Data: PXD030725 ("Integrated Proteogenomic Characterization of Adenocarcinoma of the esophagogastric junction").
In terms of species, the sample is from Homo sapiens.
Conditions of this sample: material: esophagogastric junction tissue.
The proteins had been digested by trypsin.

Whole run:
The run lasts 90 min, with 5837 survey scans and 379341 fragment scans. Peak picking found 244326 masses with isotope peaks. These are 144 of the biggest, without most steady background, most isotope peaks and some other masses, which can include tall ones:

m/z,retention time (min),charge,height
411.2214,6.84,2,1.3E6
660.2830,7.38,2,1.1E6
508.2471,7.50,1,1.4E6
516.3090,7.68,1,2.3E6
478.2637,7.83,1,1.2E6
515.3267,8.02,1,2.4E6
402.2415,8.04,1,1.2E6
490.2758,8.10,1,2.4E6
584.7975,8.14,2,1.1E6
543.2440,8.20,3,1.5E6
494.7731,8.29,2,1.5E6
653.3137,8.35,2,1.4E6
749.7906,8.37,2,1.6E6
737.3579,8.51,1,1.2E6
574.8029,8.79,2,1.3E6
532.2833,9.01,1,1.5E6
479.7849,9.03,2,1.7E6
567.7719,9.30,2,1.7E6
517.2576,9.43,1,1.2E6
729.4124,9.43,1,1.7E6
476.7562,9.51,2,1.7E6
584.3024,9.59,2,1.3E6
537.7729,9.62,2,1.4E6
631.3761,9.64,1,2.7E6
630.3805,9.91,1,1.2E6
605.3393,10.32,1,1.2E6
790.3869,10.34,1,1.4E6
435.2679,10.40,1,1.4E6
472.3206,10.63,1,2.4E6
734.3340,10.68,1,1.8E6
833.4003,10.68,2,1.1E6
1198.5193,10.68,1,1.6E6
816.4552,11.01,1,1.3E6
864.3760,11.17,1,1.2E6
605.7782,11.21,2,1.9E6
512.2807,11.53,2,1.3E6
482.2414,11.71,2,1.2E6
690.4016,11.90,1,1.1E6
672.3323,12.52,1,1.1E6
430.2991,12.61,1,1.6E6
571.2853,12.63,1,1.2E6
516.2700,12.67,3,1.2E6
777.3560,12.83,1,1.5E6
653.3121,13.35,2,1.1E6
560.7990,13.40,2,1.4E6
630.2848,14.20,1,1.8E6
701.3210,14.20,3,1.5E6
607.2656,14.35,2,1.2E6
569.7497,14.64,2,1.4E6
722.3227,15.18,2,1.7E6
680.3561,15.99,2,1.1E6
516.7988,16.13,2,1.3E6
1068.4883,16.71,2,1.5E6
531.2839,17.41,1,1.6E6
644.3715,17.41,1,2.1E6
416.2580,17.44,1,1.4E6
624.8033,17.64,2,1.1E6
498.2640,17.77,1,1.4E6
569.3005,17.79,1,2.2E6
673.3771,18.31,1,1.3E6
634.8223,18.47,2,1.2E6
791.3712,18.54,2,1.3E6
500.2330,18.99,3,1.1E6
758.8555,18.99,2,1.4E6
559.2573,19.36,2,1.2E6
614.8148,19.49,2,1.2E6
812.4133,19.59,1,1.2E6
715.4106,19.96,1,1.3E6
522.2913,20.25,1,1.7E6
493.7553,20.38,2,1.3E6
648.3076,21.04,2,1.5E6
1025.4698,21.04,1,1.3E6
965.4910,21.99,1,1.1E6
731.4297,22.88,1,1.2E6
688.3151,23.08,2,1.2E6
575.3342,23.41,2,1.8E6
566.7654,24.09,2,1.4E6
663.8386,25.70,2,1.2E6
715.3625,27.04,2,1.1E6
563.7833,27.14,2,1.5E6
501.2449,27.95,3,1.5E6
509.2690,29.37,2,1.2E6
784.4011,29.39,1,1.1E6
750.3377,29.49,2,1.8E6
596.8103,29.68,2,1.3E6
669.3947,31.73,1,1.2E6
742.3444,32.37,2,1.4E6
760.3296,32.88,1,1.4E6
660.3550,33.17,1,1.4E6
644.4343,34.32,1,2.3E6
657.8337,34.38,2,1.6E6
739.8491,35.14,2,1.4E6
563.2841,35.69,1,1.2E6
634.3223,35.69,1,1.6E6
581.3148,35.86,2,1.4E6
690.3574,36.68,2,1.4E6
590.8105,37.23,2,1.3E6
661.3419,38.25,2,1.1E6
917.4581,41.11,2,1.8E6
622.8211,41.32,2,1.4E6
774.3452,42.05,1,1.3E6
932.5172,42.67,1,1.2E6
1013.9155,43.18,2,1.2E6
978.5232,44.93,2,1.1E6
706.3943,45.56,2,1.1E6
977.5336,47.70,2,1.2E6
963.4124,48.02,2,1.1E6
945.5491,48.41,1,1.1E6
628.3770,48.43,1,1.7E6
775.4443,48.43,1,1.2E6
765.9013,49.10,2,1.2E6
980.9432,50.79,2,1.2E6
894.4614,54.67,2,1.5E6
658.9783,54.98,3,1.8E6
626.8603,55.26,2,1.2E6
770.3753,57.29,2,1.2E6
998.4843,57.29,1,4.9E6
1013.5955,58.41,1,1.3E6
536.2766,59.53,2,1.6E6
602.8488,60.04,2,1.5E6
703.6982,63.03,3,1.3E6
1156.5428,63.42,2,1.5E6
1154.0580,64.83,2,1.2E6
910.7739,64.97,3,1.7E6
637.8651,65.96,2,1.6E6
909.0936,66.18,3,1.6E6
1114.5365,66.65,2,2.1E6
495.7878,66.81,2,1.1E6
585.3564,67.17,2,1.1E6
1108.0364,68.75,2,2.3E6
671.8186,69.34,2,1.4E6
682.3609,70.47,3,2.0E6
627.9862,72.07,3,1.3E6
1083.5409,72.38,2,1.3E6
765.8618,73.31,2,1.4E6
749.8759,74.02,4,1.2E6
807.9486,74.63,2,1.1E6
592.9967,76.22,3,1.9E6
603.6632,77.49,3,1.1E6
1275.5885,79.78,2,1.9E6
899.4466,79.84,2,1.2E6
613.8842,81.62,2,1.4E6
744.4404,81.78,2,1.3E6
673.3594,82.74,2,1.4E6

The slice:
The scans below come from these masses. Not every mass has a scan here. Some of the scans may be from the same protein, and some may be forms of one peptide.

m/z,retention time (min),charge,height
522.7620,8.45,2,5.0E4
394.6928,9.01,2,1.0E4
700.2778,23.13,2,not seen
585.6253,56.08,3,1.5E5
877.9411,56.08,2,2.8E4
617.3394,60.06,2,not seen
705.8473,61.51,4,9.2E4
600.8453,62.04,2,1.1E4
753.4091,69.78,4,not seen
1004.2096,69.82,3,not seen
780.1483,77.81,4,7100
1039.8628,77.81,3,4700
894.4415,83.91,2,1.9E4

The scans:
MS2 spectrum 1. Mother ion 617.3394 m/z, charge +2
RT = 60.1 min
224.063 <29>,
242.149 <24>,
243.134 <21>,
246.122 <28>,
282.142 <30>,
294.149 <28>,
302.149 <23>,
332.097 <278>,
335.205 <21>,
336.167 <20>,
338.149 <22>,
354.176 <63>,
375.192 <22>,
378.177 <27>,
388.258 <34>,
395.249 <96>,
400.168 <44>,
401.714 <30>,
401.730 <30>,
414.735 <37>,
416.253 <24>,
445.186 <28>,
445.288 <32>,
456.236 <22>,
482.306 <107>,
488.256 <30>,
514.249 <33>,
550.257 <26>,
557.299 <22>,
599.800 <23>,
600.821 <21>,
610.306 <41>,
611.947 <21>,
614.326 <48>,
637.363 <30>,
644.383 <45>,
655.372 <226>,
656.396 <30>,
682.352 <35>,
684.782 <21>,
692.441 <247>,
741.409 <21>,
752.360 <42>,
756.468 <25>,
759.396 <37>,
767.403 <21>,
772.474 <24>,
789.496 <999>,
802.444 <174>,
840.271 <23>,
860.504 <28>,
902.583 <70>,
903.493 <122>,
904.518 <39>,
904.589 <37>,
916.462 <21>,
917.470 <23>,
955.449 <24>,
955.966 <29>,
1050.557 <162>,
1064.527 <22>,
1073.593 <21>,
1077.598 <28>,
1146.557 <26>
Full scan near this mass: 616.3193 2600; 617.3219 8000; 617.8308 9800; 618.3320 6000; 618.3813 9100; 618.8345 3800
Possible identities:
- GNC[Carbamidomethyl]LPPLPLPR [very likely, 90%]
From: Large ribosomal subunit protein bL17m (MRPL17, Q9NRX2)
Interpreted peaks: 789.496 y7 | 332.097 b3 | 692.441 y6 | 482.306 y4 | 395.249 y7 2+ | 902.583 y8 | 752.360 b7 | 445.186 b4 | 772.474 y7-NH3

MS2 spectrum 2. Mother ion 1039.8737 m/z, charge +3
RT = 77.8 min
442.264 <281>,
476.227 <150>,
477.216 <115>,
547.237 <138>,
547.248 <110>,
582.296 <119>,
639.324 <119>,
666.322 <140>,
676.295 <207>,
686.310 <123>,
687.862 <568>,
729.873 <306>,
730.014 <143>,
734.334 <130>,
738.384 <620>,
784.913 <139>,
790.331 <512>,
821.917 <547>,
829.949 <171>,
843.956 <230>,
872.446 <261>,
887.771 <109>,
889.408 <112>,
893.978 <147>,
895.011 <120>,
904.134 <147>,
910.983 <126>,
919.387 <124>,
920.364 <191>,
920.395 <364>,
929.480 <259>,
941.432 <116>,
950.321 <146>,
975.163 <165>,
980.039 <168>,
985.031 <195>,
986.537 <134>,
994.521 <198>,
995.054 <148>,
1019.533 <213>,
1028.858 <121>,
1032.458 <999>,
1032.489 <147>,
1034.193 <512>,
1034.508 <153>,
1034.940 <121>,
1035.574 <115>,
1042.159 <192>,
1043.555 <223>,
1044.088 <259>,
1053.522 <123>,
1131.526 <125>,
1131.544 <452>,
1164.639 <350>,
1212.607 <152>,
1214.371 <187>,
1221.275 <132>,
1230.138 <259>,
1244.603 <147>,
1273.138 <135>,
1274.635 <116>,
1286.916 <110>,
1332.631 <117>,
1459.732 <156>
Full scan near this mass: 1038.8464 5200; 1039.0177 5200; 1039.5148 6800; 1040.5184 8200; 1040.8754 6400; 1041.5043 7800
Possible identities:
- SILQMSLDHHIVTPLTSLVIENEAGDER [very likely, 90%]
From: Inter-alpha-trypsin inhibitor heavy chain H2 (ITIH2, P19823)
Interpreted peaks: 1032.458 y9 | 738.384 b13 2+ | 687.862 b12 2+ | 821.917 y15 2+ | 790.331 y7 | 1034.193 precursor-NH3 3+ | 1164.639 b21 2+ | 729.873 b13-NH3 2+ | 442.264 b4 | 872.446 y16 2+ | 1043.555 b19 2+ | 676.295 y6 | 985.031 b18-H2O 2+ | 893.978 b16 2+ | 1244.603 y11 | 666.322 y12 2+ | 1273.138 y23 2+ | 1131.526 y10 | 919.387 y8 | 547.248 y5

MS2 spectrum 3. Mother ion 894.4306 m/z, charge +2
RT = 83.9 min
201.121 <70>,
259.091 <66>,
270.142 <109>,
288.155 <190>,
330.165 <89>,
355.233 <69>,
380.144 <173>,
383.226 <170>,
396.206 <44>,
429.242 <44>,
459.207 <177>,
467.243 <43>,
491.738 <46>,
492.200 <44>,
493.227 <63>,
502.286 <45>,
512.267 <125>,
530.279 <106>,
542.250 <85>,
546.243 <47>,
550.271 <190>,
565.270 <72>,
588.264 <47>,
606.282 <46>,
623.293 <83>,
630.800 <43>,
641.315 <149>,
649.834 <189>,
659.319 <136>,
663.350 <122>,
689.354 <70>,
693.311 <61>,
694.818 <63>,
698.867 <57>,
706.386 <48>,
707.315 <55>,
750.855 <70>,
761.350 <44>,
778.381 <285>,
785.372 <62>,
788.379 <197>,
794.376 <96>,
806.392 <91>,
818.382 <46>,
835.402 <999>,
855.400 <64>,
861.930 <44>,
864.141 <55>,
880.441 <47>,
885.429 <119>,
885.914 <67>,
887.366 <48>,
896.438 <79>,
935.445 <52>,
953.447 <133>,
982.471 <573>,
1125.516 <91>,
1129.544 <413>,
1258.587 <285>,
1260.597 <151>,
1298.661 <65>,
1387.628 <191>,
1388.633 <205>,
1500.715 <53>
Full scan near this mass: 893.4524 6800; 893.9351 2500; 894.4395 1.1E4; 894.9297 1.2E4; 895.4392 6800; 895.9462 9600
Possible identities:
- TVSIEEFFGDLNNFR [near certain, 99%]
From: Protein diaphanous homolog 2 (DIAPH2, O60879)
Interpreted peaks: 835.402 y7 | 982.471 y8 | 1129.544 y9 | 778.381 y6 | 1258.587 y10 | 1388.633 y11 13C | 788.379 b7-H2O | 1387.628 y11 | 550.271 y4 | 288.155 b3 | 459.207 int. SIEE | 383.226 b4-H2O | 641.315 b6-H2O | 659.319 b6 | 953.447 b8 | 512.267 b5-H2O | 663.350 y5 | 885.429 precursor-H2O 2+ | 270.142 b3-H2O | 530.279 b5 | 794.376 y13 2+ | 806.392 b7 | 1125.516 b10 | 330.165 int. SIE | 565.270 y9 2+ | 750.855 y12 2+ | 201.121 b2 | 885.914 precursor-NH3 2+ | 259.091 int. EE | 785.372 y13-H2O 2+ | 1500.715 y12 | 935.445 b8-H2O | 818.382 y7-NH3 | 491.738 y8 2+ | 502.286 a5 | 761.350 y6-NH3

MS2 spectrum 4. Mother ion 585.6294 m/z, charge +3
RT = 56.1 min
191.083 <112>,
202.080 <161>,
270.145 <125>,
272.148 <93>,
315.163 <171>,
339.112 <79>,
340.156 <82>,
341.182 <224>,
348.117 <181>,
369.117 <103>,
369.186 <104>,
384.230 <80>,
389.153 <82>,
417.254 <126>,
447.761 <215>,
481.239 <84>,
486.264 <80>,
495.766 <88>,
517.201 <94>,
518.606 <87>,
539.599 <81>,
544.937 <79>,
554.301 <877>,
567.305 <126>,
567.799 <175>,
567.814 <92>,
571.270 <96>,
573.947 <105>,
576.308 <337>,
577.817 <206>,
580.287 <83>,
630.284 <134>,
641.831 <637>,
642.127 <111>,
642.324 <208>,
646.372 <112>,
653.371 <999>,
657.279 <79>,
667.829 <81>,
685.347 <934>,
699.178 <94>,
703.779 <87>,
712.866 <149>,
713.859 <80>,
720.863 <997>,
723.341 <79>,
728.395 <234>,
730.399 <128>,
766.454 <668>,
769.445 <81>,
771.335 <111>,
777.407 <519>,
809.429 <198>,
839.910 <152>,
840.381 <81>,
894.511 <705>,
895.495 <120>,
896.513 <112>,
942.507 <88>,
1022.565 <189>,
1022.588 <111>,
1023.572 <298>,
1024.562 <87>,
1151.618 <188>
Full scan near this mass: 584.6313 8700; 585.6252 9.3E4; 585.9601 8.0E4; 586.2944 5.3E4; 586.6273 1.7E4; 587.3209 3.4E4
Possible identities:
- SNLASMEQQIVHLER [near certain, 99%]
From: Protein diaphanous homolog 2 (DIAPH2, O60879)
Interpreted peaks: 653.371 y5 | 720.863 y12 2+ | 685.347 y11 2+ | 554.301 y4 | 894.511 y7 | 766.454 y6 | 641.831 y10 2+ | 777.407 y13 2+ | 576.308 y9 2+ | 447.761 y7 2+ | 1022.565 y8 | 1151.618 y9 | 567.799 y9-NH3 2+ | 315.163 b3 | 202.080 b2 | 567.305 y9-H2O 2+ | 518.606 y13 3+

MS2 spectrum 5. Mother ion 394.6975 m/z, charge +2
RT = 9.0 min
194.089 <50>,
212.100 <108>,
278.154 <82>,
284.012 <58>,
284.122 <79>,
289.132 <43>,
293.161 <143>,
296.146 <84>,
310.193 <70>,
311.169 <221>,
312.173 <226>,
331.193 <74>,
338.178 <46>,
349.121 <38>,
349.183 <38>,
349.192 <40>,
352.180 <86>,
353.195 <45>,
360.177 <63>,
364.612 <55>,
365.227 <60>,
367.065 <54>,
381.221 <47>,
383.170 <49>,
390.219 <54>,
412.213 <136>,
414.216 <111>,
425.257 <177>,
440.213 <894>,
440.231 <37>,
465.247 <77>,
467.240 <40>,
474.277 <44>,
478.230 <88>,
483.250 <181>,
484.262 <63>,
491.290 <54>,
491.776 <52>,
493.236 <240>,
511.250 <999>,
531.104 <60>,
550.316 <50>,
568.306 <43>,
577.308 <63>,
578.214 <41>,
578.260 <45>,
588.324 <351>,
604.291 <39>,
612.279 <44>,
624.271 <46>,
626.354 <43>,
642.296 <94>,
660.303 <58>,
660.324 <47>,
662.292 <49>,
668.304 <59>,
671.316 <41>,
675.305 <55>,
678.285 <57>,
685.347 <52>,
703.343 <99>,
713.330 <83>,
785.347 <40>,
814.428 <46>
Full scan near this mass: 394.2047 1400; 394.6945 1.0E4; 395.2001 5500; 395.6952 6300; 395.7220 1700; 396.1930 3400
Possible identities:
- QT[Dehydrated]VEAMK [very likely, 85%]
From: Inter-alpha-trypsin inhibitor heavy chain H2 (ITIH2, P19823)
Interpreted peaks: 511.250 b5 | 440.213 b4 | 493.236 b5-H2O | 311.169 b3 | 293.161 b3-H2O | 212.100 b2 | 642.296 b6 | 478.230 y4 | 278.154 y2 | 577.308 y5 | 194.089 b2-H2O | 624.271 b6-H2O | 349.192 y3

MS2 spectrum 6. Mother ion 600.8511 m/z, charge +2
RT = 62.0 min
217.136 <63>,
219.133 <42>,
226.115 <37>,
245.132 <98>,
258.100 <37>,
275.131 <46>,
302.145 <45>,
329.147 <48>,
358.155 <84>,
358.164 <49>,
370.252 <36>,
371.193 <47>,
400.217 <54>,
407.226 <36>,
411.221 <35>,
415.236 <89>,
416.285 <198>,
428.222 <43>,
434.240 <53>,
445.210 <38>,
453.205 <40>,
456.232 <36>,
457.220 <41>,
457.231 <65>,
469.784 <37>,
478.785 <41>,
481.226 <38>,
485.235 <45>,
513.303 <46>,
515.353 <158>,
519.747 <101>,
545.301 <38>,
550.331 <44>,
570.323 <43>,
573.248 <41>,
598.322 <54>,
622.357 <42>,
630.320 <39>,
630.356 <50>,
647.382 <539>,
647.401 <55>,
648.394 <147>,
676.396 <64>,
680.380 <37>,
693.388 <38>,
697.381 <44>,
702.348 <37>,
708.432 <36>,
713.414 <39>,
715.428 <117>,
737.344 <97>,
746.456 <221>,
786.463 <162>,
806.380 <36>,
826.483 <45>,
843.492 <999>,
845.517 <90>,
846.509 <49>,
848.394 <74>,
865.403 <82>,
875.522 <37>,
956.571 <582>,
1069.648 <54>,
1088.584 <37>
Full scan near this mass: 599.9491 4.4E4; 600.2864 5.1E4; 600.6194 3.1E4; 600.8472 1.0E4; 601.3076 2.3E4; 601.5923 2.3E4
Possible identities:
- MLLGAEAVGLVK [near certain, 99%]
From: Anoctamin-10 (ANO10, Q9NW15)
Interpreted peaks: 843.492 y9 | 956.571 y10 | 416.285 y4 | 786.463 y8 | 515.353 y5 | 715.428 y7 | 245.132 b2 | 415.236 b4 | 217.136 a2 | 1069.648 y11 | 371.193 int. LGAE | 826.483 y9-NH3 | 478.785 y10 2+ | 469.784 y10-H2O 2+
Further peaks fit a co-eluting peptide: EDIVVPVYLR [z=2] - 550.331 y4 | 647.382 y5 | 746.456 y6 | 845.517 y7

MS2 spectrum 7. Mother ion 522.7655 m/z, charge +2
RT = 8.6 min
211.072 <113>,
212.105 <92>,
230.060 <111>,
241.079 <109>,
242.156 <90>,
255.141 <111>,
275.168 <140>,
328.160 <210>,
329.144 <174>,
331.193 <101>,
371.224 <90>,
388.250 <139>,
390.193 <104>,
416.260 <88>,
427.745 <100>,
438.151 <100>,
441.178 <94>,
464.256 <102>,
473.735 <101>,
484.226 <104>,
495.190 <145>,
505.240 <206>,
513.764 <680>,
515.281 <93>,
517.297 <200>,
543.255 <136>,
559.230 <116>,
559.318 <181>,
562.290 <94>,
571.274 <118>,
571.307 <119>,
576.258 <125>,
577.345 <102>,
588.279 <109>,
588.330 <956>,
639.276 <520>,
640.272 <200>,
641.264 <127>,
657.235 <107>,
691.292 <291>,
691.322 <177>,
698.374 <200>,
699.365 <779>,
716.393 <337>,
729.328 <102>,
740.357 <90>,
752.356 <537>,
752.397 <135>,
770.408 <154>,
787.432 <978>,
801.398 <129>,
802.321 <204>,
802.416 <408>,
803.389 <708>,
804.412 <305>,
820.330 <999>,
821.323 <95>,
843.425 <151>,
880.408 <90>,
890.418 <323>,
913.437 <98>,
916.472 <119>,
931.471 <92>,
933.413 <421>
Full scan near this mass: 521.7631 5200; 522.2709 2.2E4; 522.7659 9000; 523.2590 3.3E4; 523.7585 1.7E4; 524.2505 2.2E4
Possible identities:
- QEAQAELQK [near certain, 99%]
From: Protein diaphanous homolog 2 (DIAPH2, O60879)
Interpreted peaks: 787.432 y7 | 588.330 y5 | 699.365 y6-NH3 | 513.764 precursor-H2O 2+ | 752.356 b7-H2O | 639.276 b6-H2O | 716.393 y6 | 517.297 y4 | 698.374 y6-H2O | 329.144 b3 | 770.408 y7-NH3 | 275.168 y2 | 388.250 y3 | 571.307 y5-NH3 | 916.472 y8 | 241.079 b2-NH3 | 371.224 y3-NH3 | 880.408 b8-H2O

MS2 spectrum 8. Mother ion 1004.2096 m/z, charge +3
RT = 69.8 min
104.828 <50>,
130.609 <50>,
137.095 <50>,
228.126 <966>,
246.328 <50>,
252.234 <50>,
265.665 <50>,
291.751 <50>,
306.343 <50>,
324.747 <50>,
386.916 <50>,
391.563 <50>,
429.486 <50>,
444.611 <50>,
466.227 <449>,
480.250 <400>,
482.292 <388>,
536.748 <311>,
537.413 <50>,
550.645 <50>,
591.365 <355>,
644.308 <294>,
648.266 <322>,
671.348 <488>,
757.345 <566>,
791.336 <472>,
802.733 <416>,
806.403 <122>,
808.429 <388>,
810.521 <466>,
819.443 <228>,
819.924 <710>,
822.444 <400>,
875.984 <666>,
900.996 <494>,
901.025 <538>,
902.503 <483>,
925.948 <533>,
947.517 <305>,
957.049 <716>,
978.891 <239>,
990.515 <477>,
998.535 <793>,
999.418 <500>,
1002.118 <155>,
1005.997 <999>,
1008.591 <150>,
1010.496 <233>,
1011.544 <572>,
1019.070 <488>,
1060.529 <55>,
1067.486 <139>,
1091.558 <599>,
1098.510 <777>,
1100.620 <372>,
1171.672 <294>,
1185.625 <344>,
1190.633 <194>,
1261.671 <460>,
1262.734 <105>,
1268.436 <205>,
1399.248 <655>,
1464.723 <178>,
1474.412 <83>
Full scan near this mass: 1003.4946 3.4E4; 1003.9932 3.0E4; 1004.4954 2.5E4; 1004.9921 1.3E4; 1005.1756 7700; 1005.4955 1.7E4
Possible identities:
- LTFEEHINNIKPSIIAVTLAC[Carbamidomethyl]EELKK [very likely, 90%]
From: Protein diaphanous homolog 2 (DIAPH2, O60879)
Interpreted peaks: 998.535 precursor-NH3 3+ | 1098.510 b9 | 957.049 y17 2+ | 1091.558 y9 | 757.345 b6 | 990.515 y8 | 1261.671 y11 | 482.292 int. PSIIA | 1190.633 y10 | 806.403 y6

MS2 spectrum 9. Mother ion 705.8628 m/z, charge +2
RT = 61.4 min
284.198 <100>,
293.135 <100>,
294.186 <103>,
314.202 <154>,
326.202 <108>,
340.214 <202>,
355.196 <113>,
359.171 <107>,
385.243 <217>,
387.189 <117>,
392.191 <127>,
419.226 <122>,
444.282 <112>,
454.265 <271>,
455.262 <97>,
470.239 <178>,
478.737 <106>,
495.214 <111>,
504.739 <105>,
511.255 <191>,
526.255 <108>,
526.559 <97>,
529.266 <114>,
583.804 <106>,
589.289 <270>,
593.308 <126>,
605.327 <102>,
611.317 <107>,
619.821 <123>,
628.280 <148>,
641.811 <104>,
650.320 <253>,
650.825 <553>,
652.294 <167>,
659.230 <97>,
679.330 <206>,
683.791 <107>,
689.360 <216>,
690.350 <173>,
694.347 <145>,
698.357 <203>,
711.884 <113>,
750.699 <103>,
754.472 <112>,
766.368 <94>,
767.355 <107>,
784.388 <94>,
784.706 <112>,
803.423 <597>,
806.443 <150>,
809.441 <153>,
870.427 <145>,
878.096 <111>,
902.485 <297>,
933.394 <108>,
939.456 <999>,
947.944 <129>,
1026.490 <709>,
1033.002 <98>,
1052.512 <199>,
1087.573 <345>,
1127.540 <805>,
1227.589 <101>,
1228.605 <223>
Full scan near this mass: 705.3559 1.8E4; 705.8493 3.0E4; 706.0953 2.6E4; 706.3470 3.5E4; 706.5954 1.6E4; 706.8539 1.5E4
Possible identities:
- ALVTSPYELDFR [likely, 65%]
From: Protein diaphanous homolog 2 (DIAPH2, O60879), if the peptide is right
Interpreted peaks: 939.456 y7 | 1127.540 y9 | 1026.490 y8 | 454.265 b5-H2O | 385.243 b4 | 679.330 y5 | 470.239 y7 2+ | 504.739 y8-H2O 2+ | 284.198 b3

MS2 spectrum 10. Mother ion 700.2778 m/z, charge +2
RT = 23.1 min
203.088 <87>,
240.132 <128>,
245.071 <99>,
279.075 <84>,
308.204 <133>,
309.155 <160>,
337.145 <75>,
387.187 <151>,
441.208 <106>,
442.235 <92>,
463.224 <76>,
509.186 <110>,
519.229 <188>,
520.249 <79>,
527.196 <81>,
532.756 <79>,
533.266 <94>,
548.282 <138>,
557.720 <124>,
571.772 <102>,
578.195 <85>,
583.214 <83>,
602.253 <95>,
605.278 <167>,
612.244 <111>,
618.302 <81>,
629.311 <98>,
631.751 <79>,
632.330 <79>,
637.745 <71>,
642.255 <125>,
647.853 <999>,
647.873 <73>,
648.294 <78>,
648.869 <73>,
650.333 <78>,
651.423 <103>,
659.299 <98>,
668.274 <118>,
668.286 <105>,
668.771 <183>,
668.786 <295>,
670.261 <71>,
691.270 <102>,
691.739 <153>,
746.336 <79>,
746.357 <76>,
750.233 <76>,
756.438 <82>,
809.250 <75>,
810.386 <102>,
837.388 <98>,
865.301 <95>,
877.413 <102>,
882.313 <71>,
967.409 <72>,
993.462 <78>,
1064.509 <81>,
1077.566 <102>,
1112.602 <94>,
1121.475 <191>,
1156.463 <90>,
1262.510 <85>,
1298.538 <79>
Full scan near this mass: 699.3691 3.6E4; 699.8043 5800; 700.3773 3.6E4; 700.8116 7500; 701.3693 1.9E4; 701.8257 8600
Possible identities:
- MM[Oxidation]EDMNLNEEK [toss-up, 50%]
- M[Oxidation]MEDMNLNEEK [toss-up, 40%]
The peaks do not settle the modification site.
From: Protein diaphanous homolog 2 (DIAPH2, O60879)
Interpreted peaks, taking the likeliest candidate: 1121.475 y9 | 387.187 y3-H2O | 668.286 precursor-CH4SO 2+ | 691.270 precursor-H2O 2+ | 877.413 y7 | 632.330 y5 | 746.357 y6 | 750.233 b6-H2O

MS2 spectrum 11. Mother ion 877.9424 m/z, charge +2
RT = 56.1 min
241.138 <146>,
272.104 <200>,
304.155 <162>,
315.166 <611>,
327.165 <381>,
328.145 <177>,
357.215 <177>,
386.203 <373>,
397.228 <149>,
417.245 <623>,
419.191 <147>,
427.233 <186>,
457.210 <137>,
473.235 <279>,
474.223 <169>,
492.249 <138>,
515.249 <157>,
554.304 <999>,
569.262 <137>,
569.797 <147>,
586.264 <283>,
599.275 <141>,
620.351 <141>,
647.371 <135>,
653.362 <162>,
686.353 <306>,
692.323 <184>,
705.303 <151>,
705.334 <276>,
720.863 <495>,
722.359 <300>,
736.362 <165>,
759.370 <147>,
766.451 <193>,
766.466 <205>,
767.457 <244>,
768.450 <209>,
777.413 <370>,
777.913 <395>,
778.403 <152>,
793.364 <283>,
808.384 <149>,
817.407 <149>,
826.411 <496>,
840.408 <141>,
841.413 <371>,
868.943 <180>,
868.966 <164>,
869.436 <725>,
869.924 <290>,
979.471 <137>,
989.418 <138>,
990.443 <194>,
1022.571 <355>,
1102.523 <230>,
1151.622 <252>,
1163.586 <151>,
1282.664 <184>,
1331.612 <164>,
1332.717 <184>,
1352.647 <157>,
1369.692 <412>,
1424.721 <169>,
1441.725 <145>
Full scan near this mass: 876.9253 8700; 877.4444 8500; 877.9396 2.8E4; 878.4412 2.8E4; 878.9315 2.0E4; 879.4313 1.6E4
Same neutral mass as scan 4, in a different charge state and at about the same time. The peaks in common include that scan's b3, y4, y5, y6, y8, y9, y12 2+ and y13 2+.
Possible identities:
- SNLASMEQQIVHLER [near certain, 99%]
From: Protein diaphanous homolog 2 (DIAPH2, O60879)
Interpreted peaks: 554.304 y4 | 869.436 precursor-NH3 2+ | 417.245 y3 | 315.166 b3 | 720.863 y12 2+ | 1369.692 y11 | 777.913 y13 2+ 13C | 386.203 b4 | 777.413 y13 2+ | 1022.571 y8 | 586.264 b6-H2O | 473.235 b5 | 1151.622 y9 | 1102.523 b10 | 766.451 y6 | 1282.664 y10 | 868.943 precursor-H2O 2+ | 653.362 y5 | 1352.647 y11-NH3 | 989.418 b9

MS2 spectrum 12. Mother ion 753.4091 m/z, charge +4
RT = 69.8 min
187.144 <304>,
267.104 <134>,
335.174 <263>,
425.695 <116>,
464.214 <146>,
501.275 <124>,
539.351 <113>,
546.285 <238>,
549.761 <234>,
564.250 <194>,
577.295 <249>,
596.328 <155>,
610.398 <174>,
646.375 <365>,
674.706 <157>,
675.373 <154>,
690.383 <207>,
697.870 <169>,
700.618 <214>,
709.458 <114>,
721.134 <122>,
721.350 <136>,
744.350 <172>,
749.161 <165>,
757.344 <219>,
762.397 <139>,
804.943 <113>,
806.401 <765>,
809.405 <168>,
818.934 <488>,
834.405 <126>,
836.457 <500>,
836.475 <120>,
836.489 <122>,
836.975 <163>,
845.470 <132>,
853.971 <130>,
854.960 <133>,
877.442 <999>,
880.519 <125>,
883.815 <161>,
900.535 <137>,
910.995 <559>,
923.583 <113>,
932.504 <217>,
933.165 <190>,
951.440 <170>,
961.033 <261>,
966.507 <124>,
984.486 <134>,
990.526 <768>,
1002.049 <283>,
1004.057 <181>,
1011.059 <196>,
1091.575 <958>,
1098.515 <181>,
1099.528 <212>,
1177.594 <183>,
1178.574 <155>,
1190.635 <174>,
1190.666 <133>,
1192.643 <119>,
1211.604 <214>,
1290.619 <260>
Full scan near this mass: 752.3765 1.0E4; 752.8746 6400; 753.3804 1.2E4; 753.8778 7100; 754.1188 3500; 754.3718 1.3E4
Same neutral mass as scan 8, in a different charge state and at about the same time. The peaks in common include that scan's b6, b9, y6, y8, y9 and y10.
Possible identities:
- LTFEEHINNIKPSIIAVTLAC[Carbamidomethyl]EELKK [near certain, 99%]
From: Protein diaphanous homolog 2 (DIAPH2, O60879)
Interpreted peaks: 877.442 y7 | 1091.575 y9 | 990.526 y8 | 806.401 y6 | 910.995 b16 2+ | 818.934 b14 2+ | 646.375 y5 | 187.144 a2 | 1002.049 b18-H2O 2+ | 546.285 y9 2+ | 549.761 b9 2+ | 757.344 b6 | 1211.604 b10 | 1011.059 b18 2+ | 1098.515 b9 | 1190.635 y10 | 749.161 precursor-NH3 4+ | 836.975 y15 2+ 13C | 883.815 y23 3+ | 762.397 b13 2+ | 900.535 y16 2+ | 984.486 b8 | 966.507 y25 3+ | 836.475 y15 2+
Further peaks fit a co-eluting peptide: TLNDELEIIEGMK [z=2] - 335.174 y3 | 464.214 y4 | 690.383 y6 | 932.504 y8 | 1290.619 y11

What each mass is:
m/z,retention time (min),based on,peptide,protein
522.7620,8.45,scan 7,QEAQAELQK,DIAPH2
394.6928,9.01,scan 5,QT[Dehydrated]VEAMK,ITIH2
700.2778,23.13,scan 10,MM[Oxidation]EDMNLNEEK (site uncertain),DIAPH2
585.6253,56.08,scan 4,SNLASMEQQIVHLER,DIAPH2
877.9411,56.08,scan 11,SNLASMEQQIVHLER,DIAPH2
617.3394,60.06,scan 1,GNC[Carbamidomethyl]LPPLPLPR,MRPL17
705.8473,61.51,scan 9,ALVTSPYELDFR (uncertain),"DIAPH2, if the peptide is right"
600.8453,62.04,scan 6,MLLGAEAVGLVK,ANO10
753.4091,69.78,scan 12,LTFEEHINNIKPSIIAVTLAC[Carbamidomethyl]EELKK,DIAPH2
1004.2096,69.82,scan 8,LTFEEHINNIKPSIIAVTLAC[Carbamidomethyl]EELKK,DIAPH2
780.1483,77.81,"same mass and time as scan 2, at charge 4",SILQMSLDHHIVTPLTSLVIENEAGDER,ITIH2
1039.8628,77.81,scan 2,SILQMSLDHHIVTPLTSLVIENEAGDER,ITIH2
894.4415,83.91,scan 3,TVSIEEFFGDLNNFR,DIAPH2

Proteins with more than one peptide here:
- Scans 2 and 5: 2 peptides of Inter-alpha-trypsin inhibitor heavy chain H2 (ITIH2, P19823). These scans cover residues 328-334 and 611-638 of its 946 residues.
- Scans 3, 4, 7, 8, 10, 11 and 12: 5 peptides of Protein diaphanous homolog 2 (DIAPH2, O60879). These scans cover residues 113-123, 512-520, 801-826, 914-928 and 985-999 of its 1101 residues. Scan 9 may belong here too.